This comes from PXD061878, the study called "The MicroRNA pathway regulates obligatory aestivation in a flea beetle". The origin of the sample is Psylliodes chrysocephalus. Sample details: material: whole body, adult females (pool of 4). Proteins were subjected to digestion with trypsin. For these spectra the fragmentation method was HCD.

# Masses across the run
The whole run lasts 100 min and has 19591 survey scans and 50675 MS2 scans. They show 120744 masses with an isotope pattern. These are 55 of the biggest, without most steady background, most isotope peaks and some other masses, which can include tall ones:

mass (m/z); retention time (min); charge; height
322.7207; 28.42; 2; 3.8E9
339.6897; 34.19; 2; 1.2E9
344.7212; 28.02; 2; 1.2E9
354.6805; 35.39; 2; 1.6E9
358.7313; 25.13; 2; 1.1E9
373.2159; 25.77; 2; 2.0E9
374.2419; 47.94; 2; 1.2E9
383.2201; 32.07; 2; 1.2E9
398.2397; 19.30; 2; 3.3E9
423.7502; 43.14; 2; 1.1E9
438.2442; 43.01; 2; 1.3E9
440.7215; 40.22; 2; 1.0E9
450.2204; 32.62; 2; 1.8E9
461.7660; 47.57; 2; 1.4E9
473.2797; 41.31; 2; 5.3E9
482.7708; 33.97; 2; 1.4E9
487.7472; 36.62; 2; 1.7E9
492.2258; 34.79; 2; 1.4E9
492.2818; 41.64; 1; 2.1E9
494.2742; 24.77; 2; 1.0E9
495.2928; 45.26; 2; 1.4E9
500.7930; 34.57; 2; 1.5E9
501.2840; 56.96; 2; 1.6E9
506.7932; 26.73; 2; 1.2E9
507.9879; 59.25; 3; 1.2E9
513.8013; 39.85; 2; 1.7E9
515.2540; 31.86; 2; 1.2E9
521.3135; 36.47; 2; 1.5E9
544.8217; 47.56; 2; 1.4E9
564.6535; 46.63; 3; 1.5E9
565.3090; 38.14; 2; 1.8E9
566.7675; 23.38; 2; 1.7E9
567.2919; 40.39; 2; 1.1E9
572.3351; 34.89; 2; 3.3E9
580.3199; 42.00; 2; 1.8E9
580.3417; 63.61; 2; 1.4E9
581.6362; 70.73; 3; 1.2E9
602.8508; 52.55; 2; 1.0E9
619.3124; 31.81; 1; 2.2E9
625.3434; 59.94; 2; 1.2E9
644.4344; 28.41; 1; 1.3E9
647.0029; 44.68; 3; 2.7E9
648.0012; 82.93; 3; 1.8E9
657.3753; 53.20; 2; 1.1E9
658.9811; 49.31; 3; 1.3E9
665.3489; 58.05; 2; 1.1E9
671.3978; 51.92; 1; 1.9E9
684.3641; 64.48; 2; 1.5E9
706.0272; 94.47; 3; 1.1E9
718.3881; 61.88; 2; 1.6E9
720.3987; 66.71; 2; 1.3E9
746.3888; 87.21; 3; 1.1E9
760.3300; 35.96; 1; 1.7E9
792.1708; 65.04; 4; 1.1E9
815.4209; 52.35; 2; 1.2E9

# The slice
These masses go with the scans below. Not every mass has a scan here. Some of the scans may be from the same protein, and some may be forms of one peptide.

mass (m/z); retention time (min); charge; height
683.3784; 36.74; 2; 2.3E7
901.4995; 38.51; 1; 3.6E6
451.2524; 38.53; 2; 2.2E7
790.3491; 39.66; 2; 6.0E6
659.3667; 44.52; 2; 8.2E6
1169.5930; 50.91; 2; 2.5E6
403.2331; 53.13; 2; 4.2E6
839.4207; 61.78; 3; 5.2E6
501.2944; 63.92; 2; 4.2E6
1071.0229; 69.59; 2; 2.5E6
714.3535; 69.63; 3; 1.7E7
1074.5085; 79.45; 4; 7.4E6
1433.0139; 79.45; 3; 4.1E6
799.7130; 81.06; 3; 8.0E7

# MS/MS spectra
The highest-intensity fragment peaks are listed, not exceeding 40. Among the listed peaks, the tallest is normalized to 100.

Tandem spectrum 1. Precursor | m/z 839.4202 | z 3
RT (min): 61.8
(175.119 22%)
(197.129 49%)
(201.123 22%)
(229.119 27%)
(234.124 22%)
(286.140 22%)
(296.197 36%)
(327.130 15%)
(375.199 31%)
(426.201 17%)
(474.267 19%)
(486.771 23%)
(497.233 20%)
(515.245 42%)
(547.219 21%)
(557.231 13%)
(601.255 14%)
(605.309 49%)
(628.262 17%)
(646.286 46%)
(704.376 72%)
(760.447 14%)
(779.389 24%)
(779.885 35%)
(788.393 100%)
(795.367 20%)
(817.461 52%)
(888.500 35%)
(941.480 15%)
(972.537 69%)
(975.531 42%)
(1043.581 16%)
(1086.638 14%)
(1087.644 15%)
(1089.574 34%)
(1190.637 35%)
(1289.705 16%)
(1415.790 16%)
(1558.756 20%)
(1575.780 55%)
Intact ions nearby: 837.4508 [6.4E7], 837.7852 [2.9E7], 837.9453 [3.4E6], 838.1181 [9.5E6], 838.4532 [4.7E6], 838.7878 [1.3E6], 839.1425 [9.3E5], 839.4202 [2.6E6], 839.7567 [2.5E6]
Putative peptide: VADASAMPVVPSSNTNSAIVMVAER
Probability: 99%
Protein: Glucose-methanol-choline oxidoreductase N-terminal domain-containing protein (PSYICH_LOCUS11051, A0A9P0GI01)
Ion assignments:
(175.119 22%) "y1"
(197.129 49%) "PV internal"
(201.123 22%) "?"
(229.119 27%) "?"
(234.124 22%) "?"
(286.140 22%) "b3"
(296.197 36%) "PVV internal"
(327.130 15%) "?"
(375.199 31%) "y3"
(426.201 17%) "b5-H2O"
(474.267 19%) "y4"
(486.771 23%) "?"
(497.233 20%) "b6-H2O"
(515.245 42%) "b6"
(547.219 21%) "?"
(557.231 13%) "?"
(601.255 14%) "PSSNTN internal"
(605.309 49%) "y5"
(628.262 17%) "?"
(646.286 46%) "b7"
(704.376 72%) "y6"
(760.447 14%) "?"
(779.389 24%) "y15-H2O 2+"
(779.885 35%) "y15-NH3 2+"
(788.393 100%) "y15 2+"
(795.367 20%) "?"
(817.461 52%) "y7"
(888.500 35%) "y8"
(941.480 15%) "b10"
(972.537 69%) "?"
(975.531 42%) "y9"
(1043.581 16%) "?"
(1086.638 14%) "?"
(1087.644 15%) "?"
(1089.574 34%) "y10"
(1190.637 35%) "?"
(1289.705 16%) "?"
(1415.790 16%) "?"
(1558.756 20%) "y15-NH3"
(1575.780 55%) "y15"

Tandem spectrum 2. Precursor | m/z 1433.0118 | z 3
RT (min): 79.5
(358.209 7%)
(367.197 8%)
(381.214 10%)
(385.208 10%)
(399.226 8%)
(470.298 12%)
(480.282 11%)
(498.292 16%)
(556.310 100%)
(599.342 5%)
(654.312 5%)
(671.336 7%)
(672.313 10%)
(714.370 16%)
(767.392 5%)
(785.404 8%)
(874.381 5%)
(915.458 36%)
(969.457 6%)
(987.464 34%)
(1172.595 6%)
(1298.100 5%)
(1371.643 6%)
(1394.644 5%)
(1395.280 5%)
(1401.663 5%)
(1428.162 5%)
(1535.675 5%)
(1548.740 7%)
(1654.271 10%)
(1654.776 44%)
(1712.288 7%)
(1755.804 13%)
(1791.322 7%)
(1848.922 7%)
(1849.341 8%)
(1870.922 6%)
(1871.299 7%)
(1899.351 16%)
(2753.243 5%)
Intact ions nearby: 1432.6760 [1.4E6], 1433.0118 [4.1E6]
Putative peptide: LPSTVTDASDPDIQLFFTVTSHQ[+0.9840]C[+57.0215]SSTGESGLPFDPTNPK selected as M+2
Probability: 85%
Protein: Glucose-methanol-choline oxidoreductase N-terminal domain-containing protein (PSYICH_LOCUS11051, A0A9P0GI01)
Ion assignments:
(358.209 7%) "y3"
(367.197 8%) "?"
(381.214 10%) "b4-H2O"
(385.208 10%) "PSTV internal"
(399.226 8%) "b4"
(470.298 12%) "a5"
(480.282 11%) "b5-H2O"
(498.292 16%) "b5"
(556.310 100%) "y5"
(599.342 5%) "b6"
(654.312 5%) "y6-NH3"
(671.336 7%) "y6"
(672.313 10%) "?"
(714.370 16%) "b7"
(767.392 5%) "b8-H2O"
(785.404 8%) "b8"
(874.381 5%) "?"
(915.458 36%) "y8"
(969.457 6%) "b10-H2O"
(987.464 34%) "b10"
(1172.595 6%) "y11"
(1298.100 5%) "?"
(1371.643 6%) "?"
(1394.644 5%) "y39 3+"
(1395.280 5%) "?"
(1401.663 5%) "?"
(1428.162 5%) "y26 2+"
(1535.675 5%) "?"
(1548.740 7%) "y28 2+"
(1654.271 10%) "?"
(1654.776 44%) "y30 2+"
(1712.288 7%) "y31 2+"
(1755.804 13%) "y32 2+"
(1791.322 7%) "y33 2+"
(1848.922 7%) "?"
(1849.341 8%) "?"
(1870.922 6%) "?"
(1871.299 7%) "?"
(1899.351 16%) "y35 2+"
(2753.243 5%) "?"

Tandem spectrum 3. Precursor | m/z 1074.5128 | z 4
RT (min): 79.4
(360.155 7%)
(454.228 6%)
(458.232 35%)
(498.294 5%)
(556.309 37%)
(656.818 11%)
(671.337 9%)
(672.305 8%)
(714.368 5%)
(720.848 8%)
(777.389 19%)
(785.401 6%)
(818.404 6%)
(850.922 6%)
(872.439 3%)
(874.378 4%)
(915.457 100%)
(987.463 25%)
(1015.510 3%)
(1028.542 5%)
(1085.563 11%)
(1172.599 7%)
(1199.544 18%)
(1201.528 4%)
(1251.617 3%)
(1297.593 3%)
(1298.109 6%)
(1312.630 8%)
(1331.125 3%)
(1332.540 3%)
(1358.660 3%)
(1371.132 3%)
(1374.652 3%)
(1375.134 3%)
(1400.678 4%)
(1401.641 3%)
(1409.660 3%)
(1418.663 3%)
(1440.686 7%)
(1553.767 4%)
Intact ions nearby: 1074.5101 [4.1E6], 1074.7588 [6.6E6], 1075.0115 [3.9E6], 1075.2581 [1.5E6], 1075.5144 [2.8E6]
Putative peptide: LPSTVTDASDPDIQLFFTVTSHQC[+57.0215]SSTGESGLPFDPTNPK selected as M+1
Probability: 95%
Protein: Glucose-methanol-choline oxidoreductase N-terminal domain-containing protein (PSYICH_LOCUS11051, A0A9P0GI01)
Ion assignments:
(360.155 7%) "PFD internal"
(454.228 6%) "PDIQ internal"
(458.232 35%) "y8 2+"
(498.294 5%) "b5"
(556.309 37%) "y5"
(656.818 11%) "?"
(671.337 9%) "y6"
(672.305 8%) "?"
(714.368 5%) "b7"
(720.848 8%) "?"
(777.389 19%) "?"
(785.401 6%) "b8"
(818.404 6%) "y7"
(850.922 6%) "?"
(872.439 3%) "b9"
(874.378 4%) "?"
(915.457 100%) "y8"
(987.463 25%) "b10"
(1015.510 3%) "?"
(1028.542 5%) "y9"
(1085.563 11%) "y10"
(1172.599 7%) "y11"
(1199.544 18%) "b12"
(1201.528 4%) "?"
(1251.617 3%) "?"
(1297.593 3%) "y24 2+"
(1298.109 6%) "?"
(1312.630 8%) "b13"
(1331.125 3%) "b24 2+"
(1332.540 3%) "?"
(1358.660 3%) "y13"
(1371.132 3%) "y25 2+"
(1374.652 3%) "b25 2+"
(1375.134 3%) "?"
(1400.678 4%) "?"
(1401.641 3%) "?"
(1409.660 3%) "b26-NH3 2+"
(1418.663 3%) "y26-H2O 2+"
(1440.686 7%) "b14"
(1553.767 4%) "b15"

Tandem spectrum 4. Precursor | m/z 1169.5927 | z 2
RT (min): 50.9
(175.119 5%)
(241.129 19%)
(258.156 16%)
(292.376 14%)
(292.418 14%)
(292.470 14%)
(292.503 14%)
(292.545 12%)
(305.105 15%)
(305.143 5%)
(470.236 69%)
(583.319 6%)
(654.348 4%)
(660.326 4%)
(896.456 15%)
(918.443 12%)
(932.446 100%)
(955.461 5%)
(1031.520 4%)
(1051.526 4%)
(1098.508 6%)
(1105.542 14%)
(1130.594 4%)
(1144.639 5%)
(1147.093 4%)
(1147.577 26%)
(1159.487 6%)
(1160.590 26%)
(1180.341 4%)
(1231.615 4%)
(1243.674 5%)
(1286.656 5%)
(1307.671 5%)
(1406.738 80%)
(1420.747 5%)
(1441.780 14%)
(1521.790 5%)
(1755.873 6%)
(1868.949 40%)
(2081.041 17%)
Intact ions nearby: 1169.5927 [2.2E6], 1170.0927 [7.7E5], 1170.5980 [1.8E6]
Putative peptide: TRPDLAYDYIVIGGGSGGSAVGGR
Probability: 90%
Protein: Glucose-methanol-choline oxidoreductase N-terminal domain-containing protein (PSYICH_LOCUS11051, A0A9P0GI01)
Ion assignments:
(175.119 5%) "y1"
(241.129 19%) "b2-NH3"
(258.156 16%) "b2"
(292.376 14%) "?"
(292.418 14%) "?"
(292.470 14%) "?"
(292.503 14%) "?"
(292.545 12%) "?"
(305.105 15%) "?"
(305.143 5%) "?"
(470.236 69%) "b4"
(583.319 6%) "b5"
(654.348 4%) "?"
(660.326 4%) "?"
(896.456 15%) "?"
(918.443 12%) "y12"
(932.446 100%) "b8"
(955.461 5%) "?"
(1031.520 4%) "y13"
(1051.526 4%) "?"
(1098.508 6%) "?"
(1105.542 14%) "?"
(1130.594 4%) "y14"
(1144.639 5%) "?"
(1147.093 4%) "?"
(1147.577 26%) "?"
(1159.487 6%) "?"
(1160.590 26%) "prec-H2O 2+"
(1180.341 4%) "?"
(1231.615 4%) "?"
(1243.674 5%) "y15"
(1286.656 5%) "?"
(1307.671 5%) "b11"
(1406.738 80%) "y16"
(1420.747 5%) "b12"
(1441.780 14%) "?"
(1521.790 5%) "?"
(1755.873 6%) "y19"
(1868.949 40%) "y20"
(2081.041 17%) "y22"

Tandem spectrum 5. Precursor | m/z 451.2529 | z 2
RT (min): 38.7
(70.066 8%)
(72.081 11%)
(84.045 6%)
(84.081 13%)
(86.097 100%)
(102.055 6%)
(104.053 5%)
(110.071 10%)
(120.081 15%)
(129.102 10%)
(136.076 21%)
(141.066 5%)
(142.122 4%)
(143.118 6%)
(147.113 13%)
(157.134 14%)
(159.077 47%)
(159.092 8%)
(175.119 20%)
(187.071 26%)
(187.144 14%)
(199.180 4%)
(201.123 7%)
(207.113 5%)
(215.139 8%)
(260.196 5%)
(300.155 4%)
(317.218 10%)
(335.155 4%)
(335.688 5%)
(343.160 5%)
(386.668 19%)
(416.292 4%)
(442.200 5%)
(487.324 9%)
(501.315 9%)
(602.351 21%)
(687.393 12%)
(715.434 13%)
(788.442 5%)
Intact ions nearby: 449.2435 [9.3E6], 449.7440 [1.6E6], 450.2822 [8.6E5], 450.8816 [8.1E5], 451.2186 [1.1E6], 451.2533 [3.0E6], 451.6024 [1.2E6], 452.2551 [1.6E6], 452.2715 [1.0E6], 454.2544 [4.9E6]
Putative peptide: DALDAVGIK
Probability: 99%
Protein: Glucose-methanol-choline oxidoreductase N-terminal domain-containing protein (PSYICH_LOCUS11051, A0A9P0GI01)
Ion assignments:
(70.066 8%) "?"
(72.081 11%) "imm. V"
(84.045 6%) "?"
(84.081 13%) "imm. K-NH3"
(86.097 100%) "imm. L/I"
(102.055 6%) "?"
(104.053 5%) "?"
(110.071 10%) "?"
(120.081 15%) "?"
(129.102 10%) "y1-H2O"
(136.076 21%) "?"
(141.066 5%) "?"
(142.122 4%) "?"
(143.118 6%) "?"
(147.113 13%) "y1"
(157.134 14%) "?"
(159.077 47%) "a2"
(159.092 8%) "?"
(175.119 20%) "?"
(187.071 26%) "b2"
(187.144 14%) "?"
(199.180 4%) "?"
(201.123 7%) "?"
(207.113 5%) "?"
(215.139 8%) "?"
(260.196 5%) "y2"
(300.155 4%) "b3"
(317.218 10%) "y3"
(335.155 4%) "?"
(335.688 5%) "?"
(343.160 5%) "DAVG internal"
(386.668 19%) "?"
(416.292 4%) "?"
(442.200 5%) "?"
(487.324 9%) "y5"
(501.315 9%) "?"
(602.351 21%) "y6"
(687.393 12%) "?"
(715.434 13%) "y7"
(788.442 5%) "?"

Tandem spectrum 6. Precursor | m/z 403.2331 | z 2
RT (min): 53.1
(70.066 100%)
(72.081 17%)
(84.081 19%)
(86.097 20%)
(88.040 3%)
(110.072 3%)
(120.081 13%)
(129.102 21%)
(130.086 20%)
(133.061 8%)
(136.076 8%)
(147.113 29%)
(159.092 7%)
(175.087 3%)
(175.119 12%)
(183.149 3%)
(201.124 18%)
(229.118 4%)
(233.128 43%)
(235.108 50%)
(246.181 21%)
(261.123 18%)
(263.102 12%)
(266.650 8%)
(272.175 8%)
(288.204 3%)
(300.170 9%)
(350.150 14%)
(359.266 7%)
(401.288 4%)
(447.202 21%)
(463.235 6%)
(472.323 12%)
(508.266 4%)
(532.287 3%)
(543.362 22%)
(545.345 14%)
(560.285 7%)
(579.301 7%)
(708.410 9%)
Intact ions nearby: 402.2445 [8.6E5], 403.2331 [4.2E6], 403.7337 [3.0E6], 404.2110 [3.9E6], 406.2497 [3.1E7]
Putative peptide: DFAALLR
Probability: 99%
Protein: Division abnormally delayed protein (PSYICH_LOCUS6012, A0A9P0CMA2)
Ion assignments:
(70.066 100%) "?"
(72.081 17%) "?"
(84.081 19%) "?"
(86.097 20%) "imm. L/I"
(88.040 3%) "a1"
(110.072 3%) "?"
(120.081 13%) "imm. F"
(129.102 21%) "?"
(130.086 20%) "?"
(133.061 8%) "?"
(136.076 8%) "?"
(147.113 29%) "?"
(159.092 7%) "?"
(175.087 3%) "?"
(175.119 12%) "y1"
(183.149 3%) "?"
(201.124 18%) "?"
(229.118 4%) "?"
(233.128 43%) "?"
(235.108 50%) "a2"
(246.181 21%) "?"
(261.123 18%) "?"
(263.102 12%) "b2"
(266.650 8%) "?"
(272.175 8%) "?"
(288.204 3%) "y2"
(300.170 9%) "?"
(350.150 14%) "?"
(359.266 7%) "?"
(401.288 4%) "y3"
(447.202 21%) "?"
(463.235 6%) "?"
(472.323 12%) "y4"
(508.266 4%) "?"
(532.287 3%) "?"
(543.362 22%) "y5"
(545.345 14%) "?"
(560.285 7%) "?"
(579.301 7%) "?"
(708.410 9%) "?"

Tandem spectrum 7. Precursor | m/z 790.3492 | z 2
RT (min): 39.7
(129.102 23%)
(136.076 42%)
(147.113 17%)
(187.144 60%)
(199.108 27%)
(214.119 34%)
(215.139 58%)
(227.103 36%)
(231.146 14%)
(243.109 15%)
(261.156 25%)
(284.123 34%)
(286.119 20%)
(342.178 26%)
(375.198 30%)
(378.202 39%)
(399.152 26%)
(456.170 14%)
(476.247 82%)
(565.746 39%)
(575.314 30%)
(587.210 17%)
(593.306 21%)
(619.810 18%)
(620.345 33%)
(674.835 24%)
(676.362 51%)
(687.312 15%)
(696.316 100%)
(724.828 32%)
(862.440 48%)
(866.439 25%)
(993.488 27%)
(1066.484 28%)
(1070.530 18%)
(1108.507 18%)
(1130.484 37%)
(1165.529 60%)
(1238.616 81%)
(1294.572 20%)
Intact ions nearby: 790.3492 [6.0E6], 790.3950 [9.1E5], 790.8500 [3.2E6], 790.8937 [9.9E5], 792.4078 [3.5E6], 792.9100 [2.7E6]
Putative peptide: MGPEGDMWTVTNNK
Probability: 99%
Protein: Glucose-methanol-choline oxidoreductase N-terminal domain-containing protein (PSYICH_LOCUS11051, A0A9P0GI01)
Ion assignments:
(129.102 23%) "y1-H2O"
(136.076 42%) "?"
(147.113 17%) "y1"
(187.144 60%) "?"
(199.108 27%) "PE-CO internal"
(214.119 34%) "?"
(215.139 58%) "?"
(227.103 36%) "PE internal"
(231.146 14%) "?"
(243.109 15%) "?"
(261.156 25%) "y2"
(284.123 34%) "GPE internal"
(286.119 20%) "b3"
(342.178 26%) "?"
(375.198 30%) "y3"
(378.202 39%) "?"
(399.152 26%) "PEGD internal"
(456.170 14%) "?"
(476.247 82%) "y4"
(565.746 39%) "?"
(575.314 30%) "y5"
(587.210 17%) "b6"
(593.306 21%) "?"
(619.810 18%) "?"
(620.345 33%) "?"
(674.835 24%) "?"
(676.362 51%) "y6"
(687.312 15%) "y12-H2O 2+"
(696.316 100%) "y12 2+"
(724.828 32%) "y13 2+"
(862.440 48%) "y7"
(866.439 25%) "?"
(993.488 27%) "y8"
(1066.484 28%) "?"
(1070.530 18%) "?"
(1108.507 18%) "y9"
(1130.484 37%) "?"
(1165.529 60%) "y10"
(1238.616 81%) "?"
(1294.572 20%) "y11"

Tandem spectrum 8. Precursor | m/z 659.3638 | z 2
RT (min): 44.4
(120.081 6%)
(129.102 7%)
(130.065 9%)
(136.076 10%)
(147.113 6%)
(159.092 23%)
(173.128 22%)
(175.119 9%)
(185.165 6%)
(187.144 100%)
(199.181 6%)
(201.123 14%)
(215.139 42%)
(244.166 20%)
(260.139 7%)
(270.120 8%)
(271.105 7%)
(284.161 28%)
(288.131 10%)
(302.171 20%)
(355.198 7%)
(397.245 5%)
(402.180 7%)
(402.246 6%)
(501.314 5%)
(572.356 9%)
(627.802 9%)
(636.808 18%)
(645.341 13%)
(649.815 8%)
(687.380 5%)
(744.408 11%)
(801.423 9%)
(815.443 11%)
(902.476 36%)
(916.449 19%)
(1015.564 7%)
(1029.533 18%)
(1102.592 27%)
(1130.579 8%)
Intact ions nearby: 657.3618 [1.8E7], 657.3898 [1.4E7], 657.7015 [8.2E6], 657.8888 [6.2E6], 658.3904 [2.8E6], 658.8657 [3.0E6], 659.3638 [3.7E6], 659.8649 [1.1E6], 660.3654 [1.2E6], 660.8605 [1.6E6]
Putative peptide: TLSISAVC[+57.0215]LQPK selected as M+1
Probability: 99%
Protein: Glucose-methanol-choline oxidoreductase N-terminal domain-containing protein (PSYICH_LOCUS11051, A0A9P0GI01)
Ion assignments:
(120.081 6%) "?"
(129.102 7%) "y1-H2O"
(130.065 9%) "?"
(136.076 10%) "?"
(147.113 6%) "y1"
(159.092 23%) "?"
(173.128 22%) "LS-CO internal"
(175.119 9%) "?"
(185.165 6%) "?"
(187.144 100%) "a2"
(199.181 6%) "?"
(201.123 14%) "LS internal"
(215.139 42%) "b2"
(244.166 20%) "y2"
(260.139 7%) "?"
(270.120 8%) "?"
(271.105 7%) "?"
(284.161 28%) "b3-H2O"
(288.131 10%) "?"
(302.171 20%) "b3"
(355.198 7%) "y3-NH3"
(397.245 5%) "b4-H2O"
(402.180 7%) "C[+57.0215]LQ internal"
(402.246 6%) "?"
(501.314 5%) "?"
(572.356 9%) "?"
(627.802 9%) "?"
(636.808 18%) "?"
(645.341 13%) "y5"
(649.815 8%) "?"
(687.380 5%) "?"
(744.408 11%) "y6"
(801.423 9%) "?"
(815.443 11%) "y7"
(902.476 36%) "y8"
(916.449 19%) "?"
(1015.564 7%) "y9"
(1029.533 18%) "?"
(1102.592 27%) "y10"
(1130.579 8%) "?"

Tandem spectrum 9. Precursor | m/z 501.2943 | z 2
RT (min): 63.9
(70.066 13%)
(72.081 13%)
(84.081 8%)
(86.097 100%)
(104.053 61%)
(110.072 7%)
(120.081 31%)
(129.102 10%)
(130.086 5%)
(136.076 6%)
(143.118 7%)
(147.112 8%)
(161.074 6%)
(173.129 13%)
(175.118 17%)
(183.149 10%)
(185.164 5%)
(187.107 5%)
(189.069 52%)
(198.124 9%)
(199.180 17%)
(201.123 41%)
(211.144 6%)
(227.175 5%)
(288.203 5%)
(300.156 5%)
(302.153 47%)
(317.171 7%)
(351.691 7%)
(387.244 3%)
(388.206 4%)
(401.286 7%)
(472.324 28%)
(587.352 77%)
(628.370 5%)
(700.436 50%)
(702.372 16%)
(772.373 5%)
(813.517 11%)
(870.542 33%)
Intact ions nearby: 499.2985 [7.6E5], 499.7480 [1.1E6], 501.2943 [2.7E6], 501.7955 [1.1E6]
Putative peptide: MGLIDAIIR
Probability: 99%
Protein: Glucose-methanol-choline oxidoreductase N-terminal domain-containing protein (PSYICH_LOCUS11051, A0A9P0GI01)
Ion assignments:
(70.066 13%) "?"
(72.081 13%) "?"
(84.081 8%) "?"
(86.097 100%) "imm. L/I"
(104.053 61%) "imm. M"
(110.072 7%) "?"
(120.081 31%) "?"
(129.102 10%) "?"
(130.086 5%) "?"
(136.076 6%) "?"
(143.118 7%) "?"
(147.112 8%) "?"
(161.074 6%) "a2"
(173.129 13%) "?"
(175.118 17%) "y1"
(183.149 10%) "?"
(185.164 5%) "?"
(187.107 5%) "?"
(189.069 52%) "b2"
(198.124 9%) "?"
(199.180 17%) "LI-CO internal"
(201.123 41%) "?"
(211.144 6%) "?"
(227.175 5%) "LI internal"
(288.203 5%) "y2"
(300.156 5%) "IDA internal"
(302.153 47%) "b3"
(317.171 7%) "?"
(351.691 7%) "?"
(387.244 3%) "?"
(388.206 4%) "?"
(401.286 7%) "y3"
(472.324 28%) "y4"
(587.352 77%) "y5"
(628.370 5%) "?"
(700.436 50%) "y6"
(702.372 16%) "?"
(772.373 5%) "?"
(813.517 11%) "y7"
(870.542 33%) "y8"

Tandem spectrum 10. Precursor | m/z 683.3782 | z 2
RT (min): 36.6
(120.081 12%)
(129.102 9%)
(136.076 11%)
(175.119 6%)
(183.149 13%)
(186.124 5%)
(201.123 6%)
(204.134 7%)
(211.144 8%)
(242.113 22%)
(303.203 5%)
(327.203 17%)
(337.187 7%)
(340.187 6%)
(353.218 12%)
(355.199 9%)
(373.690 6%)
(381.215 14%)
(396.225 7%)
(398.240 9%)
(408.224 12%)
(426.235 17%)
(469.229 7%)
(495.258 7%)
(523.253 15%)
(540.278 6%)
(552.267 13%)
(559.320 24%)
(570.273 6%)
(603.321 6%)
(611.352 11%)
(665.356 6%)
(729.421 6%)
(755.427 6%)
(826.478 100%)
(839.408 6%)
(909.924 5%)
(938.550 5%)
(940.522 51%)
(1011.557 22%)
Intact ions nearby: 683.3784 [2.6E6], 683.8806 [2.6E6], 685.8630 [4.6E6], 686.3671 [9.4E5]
Putative peptide: SGPLANPGLPVTSR
Probability: 99%
Protein: Glucose-methanol-choline oxidoreductase N-terminal domain-containing protein (PSYICH_LOCUS11051, A0A9P0GI01)
Ion assignments:
(120.081 12%) "?"
(129.102 9%) "?"
(136.076 11%) "?"
(175.119 6%) "y1"
(183.149 13%) "PL-CO internal"
(186.124 5%) "?"
(201.123 6%) "VT internal"
(204.134 7%) "?"
(211.144 8%) "PL internal"
(242.113 22%) "b3"
(303.203 5%) "?"
(327.203 17%) "a4"
(337.187 7%) "b4-H2O"
(340.187 6%) "?"
(353.218 12%) "?"
(355.199 9%) "b4"
(373.690 6%) "?"
(381.215 14%) "?"
(396.225 7%) "PLAN internal"
(398.240 9%) "a5"
(408.224 12%) "b5-H2O"
(426.235 17%) "b5"
(469.229 7%) "?"
(495.258 7%) "?"
(523.253 15%) "b6-NH3"
(540.278 6%) "b6"
(552.267 13%) "?"
(559.320 24%) "y5"
(570.273 6%) "?"
(603.321 6%) "?"
(611.352 11%) "y12 2+"
(665.356 6%) "?"
(729.421 6%) "y7"
(755.427 6%) "?"
(826.478 100%) "y8"
(839.408 6%) "?"
(909.924 5%) "?"
(938.550 5%) "?"
(940.522 51%) "y9"
(1011.557 22%) "y10"

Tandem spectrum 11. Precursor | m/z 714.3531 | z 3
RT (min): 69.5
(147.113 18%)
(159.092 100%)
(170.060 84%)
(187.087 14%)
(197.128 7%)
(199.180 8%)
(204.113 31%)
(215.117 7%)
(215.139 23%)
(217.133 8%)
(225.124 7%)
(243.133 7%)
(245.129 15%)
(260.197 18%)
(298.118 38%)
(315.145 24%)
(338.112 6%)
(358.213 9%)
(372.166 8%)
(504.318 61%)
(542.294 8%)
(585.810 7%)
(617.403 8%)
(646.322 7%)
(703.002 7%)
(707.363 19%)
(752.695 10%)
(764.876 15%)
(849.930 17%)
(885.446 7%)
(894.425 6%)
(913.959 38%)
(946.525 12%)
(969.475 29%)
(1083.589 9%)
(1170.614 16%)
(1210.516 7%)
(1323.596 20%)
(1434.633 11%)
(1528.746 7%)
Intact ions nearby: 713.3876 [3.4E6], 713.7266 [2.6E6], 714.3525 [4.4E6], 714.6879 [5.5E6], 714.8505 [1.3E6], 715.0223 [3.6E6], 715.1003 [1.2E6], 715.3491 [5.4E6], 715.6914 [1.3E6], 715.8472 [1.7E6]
Putative peptide: WQGAGIDGWSHDDVLPFIK
Probability: 99%
Protein: Glucose-methanol-choline oxidoreductase N-terminal domain-containing protein (PSYICH_LOCUS11051, A0A9P0GI01)
Ion assignments:
(147.113 18%) "y1"
(159.092 100%) "imm. W"
(170.060 84%) "?"
(187.087 14%) "?"
(197.128 7%) "?"
(199.180 8%) "?"
(204.113 31%) "?"
(215.117 7%) "?"
(215.139 23%) "?"
(217.133 8%) "PF-CO internal"
(225.124 7%) "?"
(243.133 7%) "?"
(245.129 15%) "PF internal"
(260.197 18%) "y2"
(298.118 38%) "b2-NH3"
(315.145 24%) "b2"
(338.112 6%) "?"
(358.213 9%) "LPF internal"
(372.166 8%) "b3"
(504.318 61%) "y4"
(542.294 8%) "y9 2+"
(585.810 7%) "y10 2+"
(617.403 8%) "y5"
(646.322 7%) "?"
(703.002 7%) "?"
(707.363 19%) "y12 2+"
(752.695 10%) "?"
(764.876 15%) "y13 2+"
(849.930 17%) "y15 2+"
(885.446 7%) "y16 2+"
(894.425 6%) "?"
(913.959 38%) "y17 2+"
(946.525 12%) "y8"
(969.475 29%) "y18-NH3 2+"
(1083.589 9%) "y9"
(1170.614 16%) "y10"
(1210.516 7%) "?"
(1323.596 20%) "?"
(1434.633 11%) "?"
(1528.746 7%) "y13"

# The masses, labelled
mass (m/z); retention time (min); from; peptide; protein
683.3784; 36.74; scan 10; SGPLANPGLPVTSR; Glucose-methanol-choline oxidoreductase N-terminal domain-containing protein (A0A9P0GI01)
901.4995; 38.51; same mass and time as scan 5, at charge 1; DALDAVGIK; Glucose-methanol-choline oxidoreductase N-terminal domain-containing protein (A0A9P0GI01)
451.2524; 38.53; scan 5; DALDAVGIK; Glucose-methanol-choline oxidoreductase N-terminal domain-containing protein (A0A9P0GI01)
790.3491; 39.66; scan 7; MGPEGDMWTVTNNK; Glucose-methanol-choline oxidoreductase N-terminal domain-containing protein (A0A9P0GI01)
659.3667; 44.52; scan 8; TLSISAVC[+57.0215]LQPK selected as M+1; Glucose-methanol-choline oxidoreductase N-terminal domain-containing protein (A0A9P0GI01)
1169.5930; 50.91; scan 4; TRPDLAYDYIVIGGGSGGSAVGGR; Glucose-methanol-choline oxidoreductase N-terminal domain-containing protein (A0A9P0GI01)
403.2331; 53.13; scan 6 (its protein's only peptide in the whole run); DFAALLR; Division abnormally delayed protein (A0A9P0CMA2) (rests on one peptide)
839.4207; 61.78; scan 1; VADASAMPVVPSSNTNSAIVMVAER; Glucose-methanol-choline oxidoreductase N-terminal domain-containing protein (A0A9P0GI01)
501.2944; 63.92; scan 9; MGLIDAIIR; Glucose-methanol-choline oxidoreductase N-terminal domain-containing protein (A0A9P0GI01)
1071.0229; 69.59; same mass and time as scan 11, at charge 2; WQGAGIDGWSHDDVLPFIK; Glucose-methanol-choline oxidoreductase N-terminal domain-containing protein (A0A9P0GI01)
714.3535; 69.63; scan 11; WQGAGIDGWSHDDVLPFIK; Glucose-methanol-choline oxidoreductase N-terminal domain-containing protein (A0A9P0GI01)
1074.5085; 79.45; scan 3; LPSTVTDASDPDIQLFFTVTSHQC[+57.0215]SSTGESGLPFDPTNPK selected as M+1; Glucose-methanol-choline oxidoreductase N-terminal domain-containing protein (A0A9P0GI01)
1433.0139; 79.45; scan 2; LPSTVTDASDPDIQLFFTVTSHQ[+0.9840]C[+57.0215]SSTGESGLPFDPTNPK selected as M+2; Glucose-methanol-choline oxidoreductase N-terminal domain-containing protein (A0A9P0GI01)
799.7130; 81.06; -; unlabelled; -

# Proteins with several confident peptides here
- Scans 1, 2, 3, 4, 5, 7, 8, 9, 10 and 11: 9 peptides of Glucose-methanol-choline oxidoreductase N-terminal domain-containing protein (PSYICH_LOCUS11051, A0A9P0GI01). These scans cover residues 27-35, 51-74, 162-180, 331-339, 386-439, 443-454, 550-563 and 574-598 of its 608 residues.